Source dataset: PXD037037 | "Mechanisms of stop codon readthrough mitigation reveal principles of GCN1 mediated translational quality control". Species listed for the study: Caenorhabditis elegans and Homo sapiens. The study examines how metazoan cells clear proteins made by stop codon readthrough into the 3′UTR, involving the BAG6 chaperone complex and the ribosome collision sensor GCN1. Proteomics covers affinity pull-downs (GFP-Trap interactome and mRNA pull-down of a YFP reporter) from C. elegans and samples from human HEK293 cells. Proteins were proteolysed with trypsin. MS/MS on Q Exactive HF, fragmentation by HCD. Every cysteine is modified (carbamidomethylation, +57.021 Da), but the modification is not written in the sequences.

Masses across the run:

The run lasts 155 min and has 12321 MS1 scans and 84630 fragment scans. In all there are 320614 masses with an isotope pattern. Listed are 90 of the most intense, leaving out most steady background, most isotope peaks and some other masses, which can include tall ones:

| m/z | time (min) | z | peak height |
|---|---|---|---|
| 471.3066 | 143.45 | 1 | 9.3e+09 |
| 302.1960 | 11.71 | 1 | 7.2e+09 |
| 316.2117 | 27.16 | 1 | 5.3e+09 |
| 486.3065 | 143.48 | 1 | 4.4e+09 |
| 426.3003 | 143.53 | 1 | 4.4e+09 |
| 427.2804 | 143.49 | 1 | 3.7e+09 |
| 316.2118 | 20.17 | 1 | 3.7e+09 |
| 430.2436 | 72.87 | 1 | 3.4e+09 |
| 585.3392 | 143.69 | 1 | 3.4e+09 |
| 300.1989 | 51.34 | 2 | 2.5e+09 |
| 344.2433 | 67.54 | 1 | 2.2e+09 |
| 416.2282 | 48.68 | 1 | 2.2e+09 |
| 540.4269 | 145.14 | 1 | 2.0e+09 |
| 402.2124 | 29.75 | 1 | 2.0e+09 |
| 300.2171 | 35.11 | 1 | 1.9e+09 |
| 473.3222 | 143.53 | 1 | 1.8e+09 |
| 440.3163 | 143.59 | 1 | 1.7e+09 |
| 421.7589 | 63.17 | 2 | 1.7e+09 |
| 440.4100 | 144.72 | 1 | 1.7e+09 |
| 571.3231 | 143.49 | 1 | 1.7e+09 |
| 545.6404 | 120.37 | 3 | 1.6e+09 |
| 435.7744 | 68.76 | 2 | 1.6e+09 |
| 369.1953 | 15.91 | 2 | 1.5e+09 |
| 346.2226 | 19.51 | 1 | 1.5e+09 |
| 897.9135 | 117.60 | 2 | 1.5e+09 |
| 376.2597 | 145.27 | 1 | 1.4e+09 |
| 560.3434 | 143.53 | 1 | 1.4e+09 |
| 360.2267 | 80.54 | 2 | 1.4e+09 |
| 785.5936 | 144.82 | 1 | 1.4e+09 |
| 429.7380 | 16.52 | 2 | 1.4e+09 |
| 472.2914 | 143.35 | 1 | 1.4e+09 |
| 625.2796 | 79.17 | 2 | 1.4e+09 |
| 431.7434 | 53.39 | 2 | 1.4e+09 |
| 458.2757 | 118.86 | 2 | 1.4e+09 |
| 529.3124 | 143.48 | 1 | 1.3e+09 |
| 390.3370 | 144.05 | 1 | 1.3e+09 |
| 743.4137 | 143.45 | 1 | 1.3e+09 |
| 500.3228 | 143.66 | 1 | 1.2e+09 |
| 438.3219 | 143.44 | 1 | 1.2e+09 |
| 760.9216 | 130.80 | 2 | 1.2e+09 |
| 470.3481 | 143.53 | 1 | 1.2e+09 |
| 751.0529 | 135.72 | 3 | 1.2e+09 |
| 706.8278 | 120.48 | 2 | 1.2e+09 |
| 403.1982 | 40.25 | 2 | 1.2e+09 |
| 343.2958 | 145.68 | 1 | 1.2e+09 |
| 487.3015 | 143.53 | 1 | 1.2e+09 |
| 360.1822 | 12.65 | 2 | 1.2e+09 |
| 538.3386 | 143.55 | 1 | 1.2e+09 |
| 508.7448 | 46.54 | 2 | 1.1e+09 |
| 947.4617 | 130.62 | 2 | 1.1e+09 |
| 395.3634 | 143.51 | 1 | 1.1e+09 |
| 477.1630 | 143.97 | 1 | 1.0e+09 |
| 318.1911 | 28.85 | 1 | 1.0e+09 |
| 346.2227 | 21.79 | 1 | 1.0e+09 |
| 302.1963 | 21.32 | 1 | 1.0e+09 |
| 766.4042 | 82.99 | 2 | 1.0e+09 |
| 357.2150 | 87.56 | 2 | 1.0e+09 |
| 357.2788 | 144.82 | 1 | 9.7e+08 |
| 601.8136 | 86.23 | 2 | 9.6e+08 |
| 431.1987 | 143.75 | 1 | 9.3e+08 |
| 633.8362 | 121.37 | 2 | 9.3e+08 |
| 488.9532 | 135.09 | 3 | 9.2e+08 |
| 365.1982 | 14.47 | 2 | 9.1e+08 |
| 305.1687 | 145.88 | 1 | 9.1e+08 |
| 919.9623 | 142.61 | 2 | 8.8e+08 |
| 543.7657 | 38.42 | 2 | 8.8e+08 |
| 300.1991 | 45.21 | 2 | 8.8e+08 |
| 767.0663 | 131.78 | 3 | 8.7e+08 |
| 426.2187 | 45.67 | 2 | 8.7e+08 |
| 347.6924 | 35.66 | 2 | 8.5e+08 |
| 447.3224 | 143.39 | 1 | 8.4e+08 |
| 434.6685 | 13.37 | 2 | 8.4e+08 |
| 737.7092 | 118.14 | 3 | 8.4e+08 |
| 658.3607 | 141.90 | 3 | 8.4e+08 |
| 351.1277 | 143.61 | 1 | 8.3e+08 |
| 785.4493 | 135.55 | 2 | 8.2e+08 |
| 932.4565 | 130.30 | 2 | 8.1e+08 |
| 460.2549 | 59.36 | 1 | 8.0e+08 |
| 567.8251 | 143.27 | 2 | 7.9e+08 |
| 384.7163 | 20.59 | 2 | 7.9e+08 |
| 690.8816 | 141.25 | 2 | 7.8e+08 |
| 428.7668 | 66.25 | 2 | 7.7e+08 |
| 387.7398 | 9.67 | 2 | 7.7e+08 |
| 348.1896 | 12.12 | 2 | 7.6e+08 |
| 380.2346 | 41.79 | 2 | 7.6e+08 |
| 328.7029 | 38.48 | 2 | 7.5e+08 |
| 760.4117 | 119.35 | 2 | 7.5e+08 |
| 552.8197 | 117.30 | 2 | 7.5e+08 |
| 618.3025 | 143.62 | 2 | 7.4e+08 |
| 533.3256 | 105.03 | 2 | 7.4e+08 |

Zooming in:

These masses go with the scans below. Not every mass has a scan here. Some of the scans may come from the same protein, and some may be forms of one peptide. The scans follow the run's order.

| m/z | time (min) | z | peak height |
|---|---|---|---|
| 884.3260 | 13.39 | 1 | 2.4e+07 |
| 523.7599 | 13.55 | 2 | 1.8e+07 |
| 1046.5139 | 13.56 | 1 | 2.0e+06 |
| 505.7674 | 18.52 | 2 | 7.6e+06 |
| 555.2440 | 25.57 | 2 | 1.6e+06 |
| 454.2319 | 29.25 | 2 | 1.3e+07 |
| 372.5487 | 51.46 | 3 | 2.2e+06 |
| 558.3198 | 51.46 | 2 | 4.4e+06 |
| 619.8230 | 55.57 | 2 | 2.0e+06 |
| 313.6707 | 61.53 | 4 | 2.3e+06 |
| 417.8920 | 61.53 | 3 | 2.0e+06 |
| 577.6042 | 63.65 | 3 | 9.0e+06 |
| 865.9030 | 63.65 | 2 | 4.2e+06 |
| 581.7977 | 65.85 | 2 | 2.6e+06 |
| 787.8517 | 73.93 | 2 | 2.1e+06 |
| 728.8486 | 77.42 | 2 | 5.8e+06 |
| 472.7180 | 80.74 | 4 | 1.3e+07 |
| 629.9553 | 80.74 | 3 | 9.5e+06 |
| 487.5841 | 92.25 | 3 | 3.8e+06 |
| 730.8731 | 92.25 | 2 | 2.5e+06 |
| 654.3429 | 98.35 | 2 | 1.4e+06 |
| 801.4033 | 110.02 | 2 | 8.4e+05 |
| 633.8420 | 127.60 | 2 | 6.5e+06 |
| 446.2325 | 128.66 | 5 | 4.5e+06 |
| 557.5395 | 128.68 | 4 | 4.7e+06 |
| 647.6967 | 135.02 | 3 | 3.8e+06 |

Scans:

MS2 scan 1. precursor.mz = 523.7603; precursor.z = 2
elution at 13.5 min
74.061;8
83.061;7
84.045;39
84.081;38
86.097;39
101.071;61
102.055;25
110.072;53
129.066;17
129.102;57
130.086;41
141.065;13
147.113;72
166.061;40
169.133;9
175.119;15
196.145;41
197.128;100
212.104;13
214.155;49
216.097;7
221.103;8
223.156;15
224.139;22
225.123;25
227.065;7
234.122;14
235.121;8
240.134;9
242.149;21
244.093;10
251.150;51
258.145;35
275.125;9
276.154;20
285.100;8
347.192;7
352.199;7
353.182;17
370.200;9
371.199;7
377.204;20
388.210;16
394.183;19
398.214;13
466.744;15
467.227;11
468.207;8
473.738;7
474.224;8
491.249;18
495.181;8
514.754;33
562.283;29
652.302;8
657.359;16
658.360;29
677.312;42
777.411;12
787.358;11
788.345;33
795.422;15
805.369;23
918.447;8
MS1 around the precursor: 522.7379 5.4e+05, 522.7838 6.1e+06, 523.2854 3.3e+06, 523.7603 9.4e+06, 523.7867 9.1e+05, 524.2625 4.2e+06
Assignments: 74.06 [imm. T], 84.05 [imm. E-H2O], 84.08 [imm. K-NH3], 86.10 [imm. L/I], 101.07 [a1], 102.06 [imm. E], 129.10 [y1-H2O], 130.09 [y1-NH3], 147.11 [y1], 214.16 [a2], 216.10 [internal NT], 224.14 [b2-H2O], 225.12 [b2-NH3], 242.15 [b2], 244.09 [internal QD], 258.15 [y2-H2O], 276.15 [y2], 352.20 [b3-H2O], 353.18 [b3-NH3], 377.20 [y3], 394.18 [y7-H2O²⁺], 467.23 [b4-H2O], 468.21 [b4-NH3], 474.22 [y4-NH3], 491.25 [y4], 514.75 [prec-H2O²⁺], 562.28 [y5], 652.30 [b6-H2O], 677.31 [y6], 787.36 [y7-H2O], 788.35 [y7-NH3], 805.37 [y7], 918.45 [y8]
Candidates, best first:
1. QLQDANTEK (prob. 99%)
Protein: Rootletin-like coiled-coil domain-containing protein (lfi-1, H2L0I4)

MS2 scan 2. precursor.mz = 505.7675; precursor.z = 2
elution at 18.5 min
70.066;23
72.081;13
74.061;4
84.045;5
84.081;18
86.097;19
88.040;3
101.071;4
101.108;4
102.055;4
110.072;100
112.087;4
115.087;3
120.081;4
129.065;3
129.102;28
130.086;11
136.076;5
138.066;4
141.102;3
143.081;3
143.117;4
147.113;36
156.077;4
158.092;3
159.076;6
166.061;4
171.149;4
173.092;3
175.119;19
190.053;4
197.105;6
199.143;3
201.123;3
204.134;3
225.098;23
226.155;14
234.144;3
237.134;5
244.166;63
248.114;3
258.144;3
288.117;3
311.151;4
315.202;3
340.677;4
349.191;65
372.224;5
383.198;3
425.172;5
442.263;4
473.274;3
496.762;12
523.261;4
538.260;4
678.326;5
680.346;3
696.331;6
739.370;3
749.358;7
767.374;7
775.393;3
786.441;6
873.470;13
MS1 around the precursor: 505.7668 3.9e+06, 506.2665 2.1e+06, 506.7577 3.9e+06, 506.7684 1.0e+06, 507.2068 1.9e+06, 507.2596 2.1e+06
Assignments: 70.07 [imm. P], 74.06 [imm. T], 84.05 [imm. E-H2O], 84.08 [imm. K-NH3], 86.10 [imm. L/I], 101.07 [internal GA-CO], 101.11 [imm. K], 102.06 [imm. E], 110.07 [imm. H], 129.07 [internal GA], 129.10 [y1-H2O], 130.09 [y1-NH3], 147.11 [y1], 159.08 [internal SA], 197.11 [a2], 225.10 [b2], 226.16 [y2-H2O], 244.17 [y2], 288.12 [internal SAE], 311.15 [b6-H2O²⁺], 315.20 [y3], 349.19 [y7-H2O²⁺], 372.22 [y4], 425.17 [b4], 473.27 [y5], 496.76 [prec-H2O²⁺], 538.26 [b5], 678.33 [b7-H2O], 696.33 [b7], 739.37 [a8], 749.36 [b8-H2O], 767.37 [b8], 786.44 [y8], 873.47 [y9]
Candidates, best first:
1. HSAELTGAPK (prob. 99%)
Protein: Endocytosis protein RME-8 (rme-8, G5ED36)

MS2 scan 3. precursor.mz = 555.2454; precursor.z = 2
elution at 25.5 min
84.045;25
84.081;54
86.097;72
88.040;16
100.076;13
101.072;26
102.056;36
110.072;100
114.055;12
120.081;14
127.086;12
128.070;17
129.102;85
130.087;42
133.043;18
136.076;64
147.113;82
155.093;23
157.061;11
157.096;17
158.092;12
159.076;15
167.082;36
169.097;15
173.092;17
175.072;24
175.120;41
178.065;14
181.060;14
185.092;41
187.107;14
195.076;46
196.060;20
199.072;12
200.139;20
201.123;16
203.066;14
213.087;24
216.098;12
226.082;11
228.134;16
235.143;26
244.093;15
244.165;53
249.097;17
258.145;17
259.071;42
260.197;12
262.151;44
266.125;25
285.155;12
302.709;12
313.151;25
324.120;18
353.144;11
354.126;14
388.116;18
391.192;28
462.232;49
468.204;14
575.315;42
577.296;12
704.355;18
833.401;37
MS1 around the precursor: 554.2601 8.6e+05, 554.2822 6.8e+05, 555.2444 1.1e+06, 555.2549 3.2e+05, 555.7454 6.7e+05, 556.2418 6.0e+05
Assignments: 84.05 [imm. E-H2O], 86.10 [imm. L/I], 102.06 [a1], 158.09 [y1-NH3], 175.12 [y1], 213.09 [b2-CH4SO], 262.15 [y2], 388.12 [b3-H2O], 391.19 [y3], 462.23 [y4], 575.32 [y5], 704.36 [y6], 833.40 [y7]
Candidates, best first:
1. EM(ox)EELAESR (prob. 99%)
Protein: Mitochondrial import receptor subunit tomm-70 (tomm-70, Q02335)

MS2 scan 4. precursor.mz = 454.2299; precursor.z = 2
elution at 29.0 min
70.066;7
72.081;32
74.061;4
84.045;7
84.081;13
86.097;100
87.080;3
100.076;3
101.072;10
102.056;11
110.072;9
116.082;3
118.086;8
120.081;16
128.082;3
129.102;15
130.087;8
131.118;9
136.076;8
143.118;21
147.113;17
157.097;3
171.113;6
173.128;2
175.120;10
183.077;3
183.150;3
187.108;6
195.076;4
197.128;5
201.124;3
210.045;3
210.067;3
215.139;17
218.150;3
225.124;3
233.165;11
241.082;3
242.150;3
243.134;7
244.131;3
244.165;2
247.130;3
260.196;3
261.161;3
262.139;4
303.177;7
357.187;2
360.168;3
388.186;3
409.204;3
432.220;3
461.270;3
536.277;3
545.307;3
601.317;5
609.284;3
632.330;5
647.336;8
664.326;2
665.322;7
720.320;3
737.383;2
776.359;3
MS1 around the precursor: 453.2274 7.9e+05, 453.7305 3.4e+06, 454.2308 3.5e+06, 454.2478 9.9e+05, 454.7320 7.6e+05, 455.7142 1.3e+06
Assignments: 72.08 [imm. V], 84.05 [imm. E-H2O], 84.08 [imm. K-NH3], 101.07 [imm. Q], 102.06 [imm. E], 120.08 [imm. F], 129.10 [y1-H2O], 130.09 [y1-NH3], 143.12 [a2], 147.11 [y1], 171.11 [b2], 244.13 [y2-H2O], 262.14 [y2], 360.17 [y6-H2O²⁺], 409.20 [y3], 609.28 [y5], 720.32 [y6-NH3]
Candidates, best first:
1. VAQAEFDK (prob. 99%)
Protein: SH3 domain-containing GRB2-like protein B1 (CELE_F35A5.8, Q20005)

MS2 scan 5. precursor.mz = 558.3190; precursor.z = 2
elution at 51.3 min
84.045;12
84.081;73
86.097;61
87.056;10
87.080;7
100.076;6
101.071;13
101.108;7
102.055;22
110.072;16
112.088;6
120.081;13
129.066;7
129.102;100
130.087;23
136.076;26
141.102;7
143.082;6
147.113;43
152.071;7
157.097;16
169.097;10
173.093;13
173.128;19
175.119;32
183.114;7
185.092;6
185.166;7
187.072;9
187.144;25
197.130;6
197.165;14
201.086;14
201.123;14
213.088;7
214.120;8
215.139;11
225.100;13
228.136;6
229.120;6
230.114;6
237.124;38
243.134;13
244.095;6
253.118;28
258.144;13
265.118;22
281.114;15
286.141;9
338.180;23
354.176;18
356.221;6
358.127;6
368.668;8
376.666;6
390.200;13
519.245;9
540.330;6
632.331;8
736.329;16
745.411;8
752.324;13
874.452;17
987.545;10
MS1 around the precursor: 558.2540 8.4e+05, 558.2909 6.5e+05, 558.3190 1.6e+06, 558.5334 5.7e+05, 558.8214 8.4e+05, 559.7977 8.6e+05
Assignments: 84.05 [imm. E-H2O], 84.08 [imm. K-NH3], 86.10 [imm. L/I], 87.06 [imm. N], 101.11 [a1], 102.06 [imm. E], 129.10 [y1-H2O], 130.09 [y1-NH3], 147.11 [y1], 258.14 [y2-H2O], 356.22 [internal IEL], 390.20 [y3], 519.25 [y4], 632.33 [y5], 745.41 [y6], 874.45 [y7], 987.55 [y8]
Candidates, best first:
1. KIELLENEK (prob. 99%)
Protein: Rootletin-like coiled-coil domain-containing protein (lfi-1, H2L0I4)

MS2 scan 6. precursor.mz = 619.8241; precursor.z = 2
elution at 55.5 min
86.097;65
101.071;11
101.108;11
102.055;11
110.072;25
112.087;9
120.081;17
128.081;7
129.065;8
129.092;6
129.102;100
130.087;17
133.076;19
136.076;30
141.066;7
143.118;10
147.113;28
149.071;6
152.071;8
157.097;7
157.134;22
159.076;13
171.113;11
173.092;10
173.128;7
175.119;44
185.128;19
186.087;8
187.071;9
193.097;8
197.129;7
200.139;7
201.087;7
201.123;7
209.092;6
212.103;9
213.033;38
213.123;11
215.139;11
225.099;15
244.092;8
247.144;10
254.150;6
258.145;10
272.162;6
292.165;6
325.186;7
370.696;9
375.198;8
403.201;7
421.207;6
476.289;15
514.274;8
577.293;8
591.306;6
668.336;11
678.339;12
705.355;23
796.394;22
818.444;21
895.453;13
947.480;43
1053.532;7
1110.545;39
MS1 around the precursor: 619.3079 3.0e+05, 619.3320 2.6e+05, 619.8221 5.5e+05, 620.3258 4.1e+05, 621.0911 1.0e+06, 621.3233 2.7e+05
Assignments: 86.10 [imm. L/I], 101.11 [a1], 102.06 [imm. E], 112.09 [imm. R-NH3], 136.08 [imm. Y], 175.12 [y1], 292.17 [b2], 403.20 [b3-H2O], 421.21 [b3], 476.29 [y4], 591.31 [y5], 705.36 [y6], 818.44 [y7], 947.48 [y8], 1110.55 [y9]
Candidates, best first:
1. KYEINDLTSR (prob. 99%)
Protein: Rootletin-like coiled-coil domain-containing protein (lfi-1, H2L0I4)

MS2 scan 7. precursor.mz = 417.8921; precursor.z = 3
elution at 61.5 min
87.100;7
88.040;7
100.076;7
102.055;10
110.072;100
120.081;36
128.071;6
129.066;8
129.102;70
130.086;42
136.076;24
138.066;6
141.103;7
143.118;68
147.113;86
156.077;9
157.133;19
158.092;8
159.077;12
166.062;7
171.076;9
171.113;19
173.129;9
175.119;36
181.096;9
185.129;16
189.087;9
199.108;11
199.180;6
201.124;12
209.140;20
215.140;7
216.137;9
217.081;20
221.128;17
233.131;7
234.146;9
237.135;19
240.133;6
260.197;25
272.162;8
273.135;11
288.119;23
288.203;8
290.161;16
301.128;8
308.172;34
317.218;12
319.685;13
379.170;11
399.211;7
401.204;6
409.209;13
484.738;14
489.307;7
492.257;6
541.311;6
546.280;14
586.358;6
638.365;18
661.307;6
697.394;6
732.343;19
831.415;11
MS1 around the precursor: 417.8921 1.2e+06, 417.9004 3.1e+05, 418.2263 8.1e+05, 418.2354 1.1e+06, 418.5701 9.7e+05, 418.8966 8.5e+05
Assignments: 88.04 [imm. D], 110.07 [imm. H], 120.08 [imm. F], 157.13 [a2], 158.09 [y1-NH3], 175.12 [y1], 185.13 [b2], 308.17 [internal AVH], 399.21 [y3], 484.74 [y8²⁺], 546.28 [y4], 661.31 [y5], 732.34 [y6], 831.42 [y7]
Candidates, best first:
1. IAVHVADFSHR (prob. 99%)
Protein: Endocytosis protein RME-8 (rme-8, G5ED36)
Probably mixed in: TDALLTPGSHIK, charge 3, m/z 418.24; its peaks: 147.11 [y1], 217.08 [b2], 260.20 [y2], 288.12 [b3], 401.20 [b4], 541.31 [y5], 638.37 [y6]

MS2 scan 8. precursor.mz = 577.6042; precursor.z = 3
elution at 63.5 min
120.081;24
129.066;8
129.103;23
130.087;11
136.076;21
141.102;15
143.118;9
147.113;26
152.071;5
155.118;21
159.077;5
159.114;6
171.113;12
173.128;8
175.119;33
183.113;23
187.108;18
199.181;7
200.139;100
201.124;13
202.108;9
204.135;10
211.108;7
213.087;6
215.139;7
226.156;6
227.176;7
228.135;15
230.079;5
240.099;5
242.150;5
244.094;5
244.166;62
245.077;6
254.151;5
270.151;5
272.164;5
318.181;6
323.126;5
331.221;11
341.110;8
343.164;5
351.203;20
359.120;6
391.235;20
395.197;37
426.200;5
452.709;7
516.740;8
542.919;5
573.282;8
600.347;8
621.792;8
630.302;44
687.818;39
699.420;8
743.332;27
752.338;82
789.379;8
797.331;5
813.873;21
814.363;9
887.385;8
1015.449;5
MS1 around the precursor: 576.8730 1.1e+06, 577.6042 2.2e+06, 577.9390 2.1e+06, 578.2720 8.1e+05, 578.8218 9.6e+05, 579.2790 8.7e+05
Assignments: 175.12 [y1], 200.14 [a2], 211.11 [b2-NH3], 228.14 [b2], 230.08 [internal DN], 242.15 [internal LQ], 244.09 [internal QD], 245.08 [internal ED], 331.22 [y2], 341.11 [internal EDN-H2O], 343.16 [internal DNL], 359.12 [internal EDN], 395.20 [y6²⁺], 452.71 [y7²⁺], 516.74 [y8²⁺], 573.28 [y9²⁺], 621.79 [y10-NH3²⁺], 630.30 [y10²⁺], 687.82 [y11²⁺], 743.33 [y12-H2O²⁺], 752.34 [y12²⁺], 789.38 [y6], 887.39 [y7-NH3], 1015.45 [y8-NH3]
Candidates, best first:
1. NIEDNLQDAEEERR (prob. 99%)
Protein: Rootletin-like coiled-coil domain-containing protein (lfi-1, H2L0I4)

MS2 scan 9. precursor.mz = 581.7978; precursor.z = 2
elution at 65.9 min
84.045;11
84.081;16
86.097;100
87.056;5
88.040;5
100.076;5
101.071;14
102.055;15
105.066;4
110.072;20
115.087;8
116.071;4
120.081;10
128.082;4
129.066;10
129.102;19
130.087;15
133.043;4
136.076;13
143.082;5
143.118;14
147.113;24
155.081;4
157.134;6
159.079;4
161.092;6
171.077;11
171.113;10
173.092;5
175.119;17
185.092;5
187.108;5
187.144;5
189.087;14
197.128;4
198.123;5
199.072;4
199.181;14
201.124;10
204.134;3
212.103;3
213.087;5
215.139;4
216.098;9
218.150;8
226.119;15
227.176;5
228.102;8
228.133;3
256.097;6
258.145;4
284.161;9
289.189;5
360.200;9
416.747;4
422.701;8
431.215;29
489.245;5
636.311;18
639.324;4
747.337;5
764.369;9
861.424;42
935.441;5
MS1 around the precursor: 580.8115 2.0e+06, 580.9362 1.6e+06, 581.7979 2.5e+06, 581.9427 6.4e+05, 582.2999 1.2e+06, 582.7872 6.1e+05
Assignments: 84.05 [imm. E-H2O], 86.10 [imm. L/I], 101.07 [imm. Q], 102.06 [imm. E], 120.08 [imm. F], 161.09 [a2], 171.08 [b2-H2O], 175.12 [y1], 187.14 [internal TL-CO], 189.09 [b2], 197.13 [internal TL-H2O], 198.12 [internal PQ-CO], 215.14 [internal TL], 226.12 [internal PQ], 284.16 [b3-H2O], 360.20 [y3], 422.70 [y7-NH3²⁺], 431.22 [y7²⁺], 489.25 [y4], 636.31 [y5], 747.34 [y6-NH3], 764.37 [y6], 861.42 [y7]
Candidates, best first:
1. STLPQFEGQR (prob. 99%)
Protein: Endocytosis protein RME-8 (rme-8, G5ED36)

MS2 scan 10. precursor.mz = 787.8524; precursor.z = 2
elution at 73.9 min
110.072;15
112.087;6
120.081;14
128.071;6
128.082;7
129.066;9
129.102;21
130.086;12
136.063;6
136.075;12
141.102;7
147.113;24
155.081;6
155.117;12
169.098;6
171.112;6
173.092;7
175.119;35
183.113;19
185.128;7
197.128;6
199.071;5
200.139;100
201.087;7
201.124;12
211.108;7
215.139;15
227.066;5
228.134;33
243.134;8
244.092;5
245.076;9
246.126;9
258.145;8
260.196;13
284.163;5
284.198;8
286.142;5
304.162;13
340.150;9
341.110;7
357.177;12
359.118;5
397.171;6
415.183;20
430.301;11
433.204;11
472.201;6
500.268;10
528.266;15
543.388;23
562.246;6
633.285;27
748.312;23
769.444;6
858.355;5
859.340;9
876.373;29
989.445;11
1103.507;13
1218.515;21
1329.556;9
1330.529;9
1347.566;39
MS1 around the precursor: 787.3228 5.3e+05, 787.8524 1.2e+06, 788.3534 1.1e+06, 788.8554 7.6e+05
Compared with scan 8, this peptide measures about 156.10 Da lighter. Shared peaks include scan 8's b2 and y1. Moved by the same mass: that scan's y6 to 633.29 (y5 here).
Assignments: 112.09 [imm. R-NH3], 173.09 [internal AE-CO], 175.12 [y1], 200.14 [a2], 201.09 [internal AE], 211.11 [b2-NH3], 215.14 [internal IE-CO], 227.07 [internal ED-H2O], 228.13 [b2], 243.13 [internal IE], 244.09 [internal QD], 245.08 [internal ED], 304.16 [y2], 340.15 [b3-NH3], 341.11 [internal EDN-H2O], 357.18 [b3], 359.12 [internal EDN], 433.20 [y3], 472.20 [b4], 562.25 [y4], 633.29 [y5], 748.31 [y6], 858.36 [y7-H2O], 859.34 [y7-NH3], 876.37 [y7], 989.45 [y8], 1103.51 [y9], 1218.52 [y10], 1329.56 [y11-H2O], 1330.53 [y11-NH3], 1347.57 [y11]
Candidates, best first:
1. NIEDNLQDAEEER (prob. 99%)
Protein: Rootletin-like coiled-coil domain-containing protein (lfi-1, H2L0I4)

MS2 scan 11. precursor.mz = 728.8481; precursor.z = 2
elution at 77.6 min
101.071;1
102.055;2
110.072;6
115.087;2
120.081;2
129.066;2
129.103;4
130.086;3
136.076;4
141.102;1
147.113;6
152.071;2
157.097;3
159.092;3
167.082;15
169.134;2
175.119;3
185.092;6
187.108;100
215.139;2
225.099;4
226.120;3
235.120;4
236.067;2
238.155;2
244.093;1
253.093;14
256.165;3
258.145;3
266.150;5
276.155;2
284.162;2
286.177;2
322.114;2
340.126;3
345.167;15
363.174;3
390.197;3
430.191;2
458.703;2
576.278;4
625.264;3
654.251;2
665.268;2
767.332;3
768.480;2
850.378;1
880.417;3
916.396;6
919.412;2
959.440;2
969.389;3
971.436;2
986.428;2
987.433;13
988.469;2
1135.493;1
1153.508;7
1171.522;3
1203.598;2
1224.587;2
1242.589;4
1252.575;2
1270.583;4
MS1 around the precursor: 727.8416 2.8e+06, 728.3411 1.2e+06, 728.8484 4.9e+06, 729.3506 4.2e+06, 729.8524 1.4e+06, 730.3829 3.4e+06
Assignments: 101.07 [imm. Q], 102.06 [imm. E], 110.07 [imm. H], 129.10 [y1-H2O], 130.09 [y1-NH3], 147.11 [y1], 159.09 [imm. W], 225.10 [a2], 253.09 [b2], 258.15 [y2-H2O], 276.16 [y2], 322.11 [b3-H2O], 340.13 [b3], 390.20 [y3], 576.28 [y4], 654.25 [b6], 767.33 [b7], 880.42 [b8], 1203.60 [y10]
Candidates, best first:
1. DHSQADLIWNEK isolated at M+1 (prob. 99%)
Protein: Endocytosis protein RME-8 (rme-8, G5ED36)

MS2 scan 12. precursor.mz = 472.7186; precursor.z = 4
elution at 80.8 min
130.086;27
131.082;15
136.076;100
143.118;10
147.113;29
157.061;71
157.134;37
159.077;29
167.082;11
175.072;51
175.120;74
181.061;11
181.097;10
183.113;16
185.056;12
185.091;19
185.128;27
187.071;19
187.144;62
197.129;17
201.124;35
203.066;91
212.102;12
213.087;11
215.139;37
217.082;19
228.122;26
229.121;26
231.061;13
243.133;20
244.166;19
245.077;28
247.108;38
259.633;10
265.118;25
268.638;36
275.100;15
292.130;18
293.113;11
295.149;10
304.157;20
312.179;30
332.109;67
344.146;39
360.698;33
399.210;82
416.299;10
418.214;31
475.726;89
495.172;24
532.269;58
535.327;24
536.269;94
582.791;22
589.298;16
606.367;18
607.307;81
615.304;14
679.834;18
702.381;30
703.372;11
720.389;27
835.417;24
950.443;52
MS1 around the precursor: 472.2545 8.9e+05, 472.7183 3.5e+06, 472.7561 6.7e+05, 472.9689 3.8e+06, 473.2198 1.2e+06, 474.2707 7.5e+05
Assignments: 136.08 [imm. Y], 157.13 [internal LA-CO], 175.07 [a2], 175.12 [y1], 185.06 [b2-H2O], 185.13 [internal LA], 187.14 [internal TI-CO], 197.13 [internal TI-H2O], 203.07 [b2], 215.14 [internal TI], 217.08 [internal DE-CO], 231.06 [internal DD], 245.08 [internal DE], 259.63 [y4-H2O²⁺], 265.12 [internal EY-CO], 268.64 [y4²⁺], 292.13 [internal YQ], 293.11 [internal EY], 295.15 [y2-NH3], 304.16 [y5²⁺], 312.18 [y2], 332.11 [b3], 344.15 [internal IDD], 360.70 [y6²⁺], 399.21 [y3], 418.21 [y7²⁺], 475.73 [y8²⁺], 495.17 [b4], 532.27 [y9²⁺], 536.27 [y4], 582.79 [y10²⁺], 589.30 [y5-H2O], 607.31 [y5], 702.38 [y6-H2O], 720.39 [y6], 835.42 [y7], 950.44 [y8]
Candidates, best first:
1. SDEYQTTIDDLAHSHR (prob. 99%)
Protein: Rootletin-like coiled-coil domain-containing protein (lfi-1, H2L0I4)

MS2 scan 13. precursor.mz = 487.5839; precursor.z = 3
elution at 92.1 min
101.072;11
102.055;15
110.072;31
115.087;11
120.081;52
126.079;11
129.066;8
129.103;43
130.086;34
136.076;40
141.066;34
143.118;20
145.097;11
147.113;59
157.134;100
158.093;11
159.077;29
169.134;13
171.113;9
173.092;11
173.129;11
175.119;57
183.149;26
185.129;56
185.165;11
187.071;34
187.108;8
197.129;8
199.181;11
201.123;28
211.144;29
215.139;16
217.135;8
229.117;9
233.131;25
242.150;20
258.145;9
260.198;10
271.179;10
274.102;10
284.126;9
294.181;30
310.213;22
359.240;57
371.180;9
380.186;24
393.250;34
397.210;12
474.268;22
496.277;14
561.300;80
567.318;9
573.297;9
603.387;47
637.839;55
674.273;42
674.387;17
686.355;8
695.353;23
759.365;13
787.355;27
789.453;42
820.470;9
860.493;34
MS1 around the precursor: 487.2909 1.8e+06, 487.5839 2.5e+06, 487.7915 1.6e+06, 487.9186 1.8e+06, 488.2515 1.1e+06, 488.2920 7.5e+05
Assignments: 102.06 [imm. E], 158.09 [y1-NH3], 159.08 [a2], 175.12 [y1], 187.07 [b2], 271.18 [y2-NH3], 274.10 [b3], 359.24 [y3], 474.27 [y4], 561.30 [y5], 637.84 [y11²⁺], 674.27 [b6], 674.39 [y6], 686.36 [y12-H2O²⁺], 695.35 [y12²⁺], 759.37 [a7], 787.36 [b7]
Candidates, best first:
1. ADSERDILSDALR (prob. 99%)
Protein: Rootletin-like coiled-coil domain-containing protein (lfi-1, H2L0I4)

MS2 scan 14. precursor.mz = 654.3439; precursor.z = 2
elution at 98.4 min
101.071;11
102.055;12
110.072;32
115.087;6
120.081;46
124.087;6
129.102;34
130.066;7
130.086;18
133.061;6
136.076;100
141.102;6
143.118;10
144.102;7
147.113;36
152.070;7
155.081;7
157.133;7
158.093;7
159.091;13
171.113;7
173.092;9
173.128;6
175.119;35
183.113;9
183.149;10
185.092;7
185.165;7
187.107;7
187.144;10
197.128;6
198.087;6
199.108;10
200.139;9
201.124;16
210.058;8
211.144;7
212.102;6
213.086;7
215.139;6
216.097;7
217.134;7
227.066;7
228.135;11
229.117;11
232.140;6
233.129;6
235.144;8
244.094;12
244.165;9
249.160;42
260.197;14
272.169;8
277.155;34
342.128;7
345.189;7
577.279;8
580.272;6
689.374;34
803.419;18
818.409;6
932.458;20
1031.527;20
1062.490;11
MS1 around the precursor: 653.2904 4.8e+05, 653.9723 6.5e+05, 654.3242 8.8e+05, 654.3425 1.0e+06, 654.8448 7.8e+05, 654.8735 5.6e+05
Assignments: 102.06 [imm. E], 120.08 [imm. F], 136.08 [imm. Y], 155.08 [internal PG], 158.09 [y1-NH3], 175.12 [y1], 201.12 [internal VE-CO], 212.10 [internal NP], 216.10 [internal EN-CO], 229.12 [internal VE], 244.09 [internal EN], 249.16 [a2], 277.16 [b2], 345.19 [y6²⁺], 689.37 [y6], 803.42 [y7], 932.46 [y8], 1031.53 [y9]
Candidates, best first:
1. LYVENPGFNVR (prob. 99%)
Protein: Endocytosis protein RME-8 (rme-8, G5ED36)

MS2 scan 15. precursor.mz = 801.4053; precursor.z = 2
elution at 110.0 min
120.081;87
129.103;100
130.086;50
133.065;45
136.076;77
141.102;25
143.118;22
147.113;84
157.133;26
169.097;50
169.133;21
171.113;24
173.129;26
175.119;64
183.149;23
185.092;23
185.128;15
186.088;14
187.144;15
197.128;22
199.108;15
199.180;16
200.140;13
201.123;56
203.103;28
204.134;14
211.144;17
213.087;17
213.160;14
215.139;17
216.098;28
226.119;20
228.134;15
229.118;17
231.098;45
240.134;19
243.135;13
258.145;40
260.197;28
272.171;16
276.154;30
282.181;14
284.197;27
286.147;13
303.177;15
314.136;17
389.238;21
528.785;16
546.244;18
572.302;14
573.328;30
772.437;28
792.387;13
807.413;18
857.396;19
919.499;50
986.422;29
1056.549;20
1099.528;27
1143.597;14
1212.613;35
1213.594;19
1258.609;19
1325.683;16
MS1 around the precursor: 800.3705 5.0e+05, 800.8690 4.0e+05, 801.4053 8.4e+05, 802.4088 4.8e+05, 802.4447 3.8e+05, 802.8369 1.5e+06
Assignments: 120.08 [imm. F], 175.12 [y1], 203.10 [a2], 213.09 [b2-H2O], 231.10 [b2], 286.15 [y2-NH3], 303.18 [y2], 528.79 [y8²⁺], 546.24 [b5], 572.30 [y9²⁺], 772.44 [y6], 792.39 [prec-H2O²⁺], 919.50 [y7], 1056.55 [y8], 1143.60 [y9], 1258.61 [y10]
Candidates, best first:
1. TELDSHFENLLQR (prob. 99%)
Protein: SH3 domain-containing GRB2-like protein B1 (CELE_F35A5.8, Q20005)

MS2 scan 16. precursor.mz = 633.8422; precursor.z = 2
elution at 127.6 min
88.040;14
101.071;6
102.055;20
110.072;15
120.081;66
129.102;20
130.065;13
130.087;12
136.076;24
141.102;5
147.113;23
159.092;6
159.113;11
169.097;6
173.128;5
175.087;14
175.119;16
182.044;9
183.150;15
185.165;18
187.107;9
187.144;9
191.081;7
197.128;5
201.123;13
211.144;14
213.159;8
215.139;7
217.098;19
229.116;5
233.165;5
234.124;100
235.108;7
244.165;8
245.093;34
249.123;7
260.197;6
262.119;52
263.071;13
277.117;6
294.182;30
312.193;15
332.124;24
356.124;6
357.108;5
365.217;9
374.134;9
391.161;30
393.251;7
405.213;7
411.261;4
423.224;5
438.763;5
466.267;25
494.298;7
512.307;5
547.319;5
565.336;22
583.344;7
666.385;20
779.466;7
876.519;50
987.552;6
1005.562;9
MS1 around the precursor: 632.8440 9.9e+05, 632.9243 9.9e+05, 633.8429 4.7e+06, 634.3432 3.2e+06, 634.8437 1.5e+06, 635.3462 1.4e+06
Assignments: 102.06 [imm. E], 120.08 [imm. F], 129.10 [y1-H2O], 130.09 [y1-NH3], 147.11 [y1], 173.13 [internal TV-CO], 183.15 [internal PL-CO], 187.14 [internal LT-CO], 197.13 [internal LT-H2O], 201.12 [internal TV], 211.14 [internal PL], 215.14 [internal LT], 234.12 [a2], 245.09 [b2-NH3], 249.12 [internal FE-CO], 262.12 [b2], 277.12 [internal FE], 294.18 [y2], 312.19 [internal PLT], 365.22 [y3], 374.13 [b3-NH3], 391.16 [b3], 411.26 [internal PLTV], 438.76 [y8²⁺], 466.27 [y4], 512.31 [internal PLTVT], 547.32 [y5-H2O], 565.34 [y5], 583.34 [internal PLTVTA], 666.39 [y6], 779.47 [y7], 876.52 [y8], 987.55 [y9-H2O], 1005.56 [y9]
Candidates, best first:
1. NFEPLTVTAFK (prob. 99%)
Protein: Endocytosis protein RME-8 (rme-8, G5ED36)

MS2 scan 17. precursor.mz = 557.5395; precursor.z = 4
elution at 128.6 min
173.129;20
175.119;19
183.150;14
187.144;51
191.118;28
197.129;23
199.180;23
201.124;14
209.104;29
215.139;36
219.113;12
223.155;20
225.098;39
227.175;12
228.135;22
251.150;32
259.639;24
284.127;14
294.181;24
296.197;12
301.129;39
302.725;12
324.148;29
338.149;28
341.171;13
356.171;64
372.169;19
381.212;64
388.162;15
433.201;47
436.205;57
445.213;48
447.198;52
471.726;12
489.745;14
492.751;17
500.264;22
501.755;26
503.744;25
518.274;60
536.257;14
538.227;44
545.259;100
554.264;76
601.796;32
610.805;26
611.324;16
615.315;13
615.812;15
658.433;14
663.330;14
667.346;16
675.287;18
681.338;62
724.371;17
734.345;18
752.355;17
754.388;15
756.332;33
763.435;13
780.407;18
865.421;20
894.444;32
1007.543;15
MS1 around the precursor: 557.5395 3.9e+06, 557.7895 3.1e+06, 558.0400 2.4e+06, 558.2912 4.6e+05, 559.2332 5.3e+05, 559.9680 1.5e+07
Assignments: 187.14 [internal LT-CO], 191.12 [a2], 197.13 [internal LT-H2O], 199.18 [internal LL-CO], 209.10 [internal AH], 215.14 [internal LT], 219.11 [b2], 223.16 [internal HI-CO], 225.10 [internal HS], 227.18 [internal LL], 228.14 [internal LN], 251.15 [internal HI], 259.64 [y4²⁺], 294.18 [y2], 301.13 [internal YH], 341.17 [y5²⁺], 356.17 [b3], 372.17 [internal HSF], 381.21 [y3], 388.16 [internal YHS], 447.20 [b8²⁺], 500.26 [y4-H2O], 503.74 [b9²⁺], 518.27 [y4], 545.26 [b10-H2O²⁺], 554.26 [b10²⁺], 601.80 [b11-H2O²⁺], 610.81 [b11²⁺], 663.33 [y5-H2O], 667.35 [b12²⁺], 681.34 [y5], 724.37 [b13²⁺], 756.33 [b7], 780.41 [y6], 894.44 [y7], 1007.54 [y8]
Candidates, best first:
1. FAHIDGDHLTLLNVYHSFK (prob. 99%)
Protein: Pre-mRNA-splicing factor ATP-dependent RNA helicase ddx-15 (ddx-15, Q20875)

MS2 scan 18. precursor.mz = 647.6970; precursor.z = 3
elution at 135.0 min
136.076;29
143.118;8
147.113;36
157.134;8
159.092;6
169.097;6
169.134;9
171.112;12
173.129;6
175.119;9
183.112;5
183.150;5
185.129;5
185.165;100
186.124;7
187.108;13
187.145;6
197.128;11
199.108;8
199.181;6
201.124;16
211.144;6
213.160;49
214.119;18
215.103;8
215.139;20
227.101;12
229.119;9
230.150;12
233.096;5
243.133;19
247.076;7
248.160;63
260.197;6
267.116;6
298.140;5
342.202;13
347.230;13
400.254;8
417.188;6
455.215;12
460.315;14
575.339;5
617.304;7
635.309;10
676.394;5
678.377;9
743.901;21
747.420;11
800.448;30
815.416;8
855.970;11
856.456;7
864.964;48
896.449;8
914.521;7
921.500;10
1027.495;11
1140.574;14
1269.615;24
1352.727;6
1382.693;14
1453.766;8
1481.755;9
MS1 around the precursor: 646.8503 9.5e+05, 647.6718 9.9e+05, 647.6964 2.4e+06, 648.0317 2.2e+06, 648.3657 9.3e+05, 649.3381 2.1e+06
Assignments: 147.11 [y1], 171.11 [internal PT-CO], 173.13 [internal VT-CO], 183.11 [internal VT-H2O], 185.17 [a2], 199.11 [internal PT], 201.12 [internal VT], 213.16 [b2], 215.14 [internal LE-CO], 227.10 [internal PE], 229.12 [internal LD], 230.15 [y2-H2O], 243.13 [internal LE], 248.16 [y2], 342.20 [b3], 347.23 [y3], 455.22 [internal PELD], 460.32 [y4], 575.34 [y5], 678.38 [y12²⁺], 743.90 [y13²⁺], 800.45 [y14²⁺], 856.46 [y15-NH3²⁺], 864.96 [y15²⁺], 914.52 [y8], 921.50 [y16²⁺], 1453.77 [a13], 1481.76 [b13]
Candidates, best first:
1. VLELMSRPTPELDLVTK (prob. 99%)
Protein: Endocytosis protein RME-8 (rme-8, G5ED36)

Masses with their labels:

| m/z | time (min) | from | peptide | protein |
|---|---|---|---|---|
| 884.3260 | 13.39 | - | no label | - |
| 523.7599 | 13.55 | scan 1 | QLQDANTEK | lfi-1 |
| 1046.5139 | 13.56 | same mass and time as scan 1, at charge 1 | QLQDANTEK | lfi-1 |
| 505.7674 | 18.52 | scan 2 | HSAELTGAPK | rme-8 |
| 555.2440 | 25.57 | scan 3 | EM(ox)EELAESR | tomm-70 |
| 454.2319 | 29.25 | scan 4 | VAQAEFDK | SH3 domain-containing GRB2-like protein B1 (Q20005) |
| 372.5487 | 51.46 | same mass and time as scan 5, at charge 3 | KIELLENEK | lfi-1 |
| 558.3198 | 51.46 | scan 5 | KIELLENEK | lfi-1 |
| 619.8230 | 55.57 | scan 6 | KYEINDLTSR | lfi-1 |
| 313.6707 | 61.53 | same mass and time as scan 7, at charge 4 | IAVHVADFSHR | rme-8 |
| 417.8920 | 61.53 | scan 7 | IAVHVADFSHR | rme-8 |
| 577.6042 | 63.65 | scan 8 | NIEDNLQDAEEERR | lfi-1 |
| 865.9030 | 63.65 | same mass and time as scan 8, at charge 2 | NIEDNLQDAEEERR | lfi-1 |
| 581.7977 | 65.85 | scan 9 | STLPQFEGQR | rme-8 |
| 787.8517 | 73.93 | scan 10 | NIEDNLQDAEEER | lfi-1 |
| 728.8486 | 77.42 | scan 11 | DHSQADLIWNEK isolated at M+1 | rme-8 |
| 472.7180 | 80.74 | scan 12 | SDEYQTTIDDLAHSHR | lfi-1 |
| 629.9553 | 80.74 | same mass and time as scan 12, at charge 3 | SDEYQTTIDDLAHSHR | lfi-1 |
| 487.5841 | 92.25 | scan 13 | ADSERDILSDALR | lfi-1 |
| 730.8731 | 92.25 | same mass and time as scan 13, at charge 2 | ADSERDILSDALR | lfi-1 |
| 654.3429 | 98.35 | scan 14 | LYVENPGFNVR | rme-8 |
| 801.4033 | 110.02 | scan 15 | TELDSHFENLLQR | SH3 domain-containing GRB2-like protein B1 (Q20005) |
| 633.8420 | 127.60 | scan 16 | NFEPLTVTAFK | rme-8 |
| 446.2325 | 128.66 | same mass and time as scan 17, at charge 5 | FAHIDGDHLTLLNVYHSFK | ddx-15 |
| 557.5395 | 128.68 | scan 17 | FAHIDGDHLTLLNVYHSFK | ddx-15 |
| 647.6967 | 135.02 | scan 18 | VLELMSRPTPELDLVTK | rme-8 |

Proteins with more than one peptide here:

- Scans 1, 5, 6, 8, 10, 12 and 13: 7 peptides of Rootletin-like coiled-coil domain-containing protein (lfi-1, H2L0I4). These scans cover residues 1529-1544, 1561-1570, 1588-1600, 1779-1792, 2017-2025 and 2101-2109 of its 2392 residues.
- Scans 2, 7, 9, 11, 14, 16 and 18: 7 peptides of Endocytosis protein RME-8 (rme-8, G5ED36). These scans cover residues 112-122, 774-785, 1175-1184, 1235-1245, 1736-1745, 2025-2035 and 2048-2064 of its 2279 residues.
- Scans 4 and 15: 2 peptides of SH3 domain-containing GRB2-like protein B1 (CELE_F35A5.8, Q20005). These scans cover residues 33-45 and 209-216 of its 366 residues.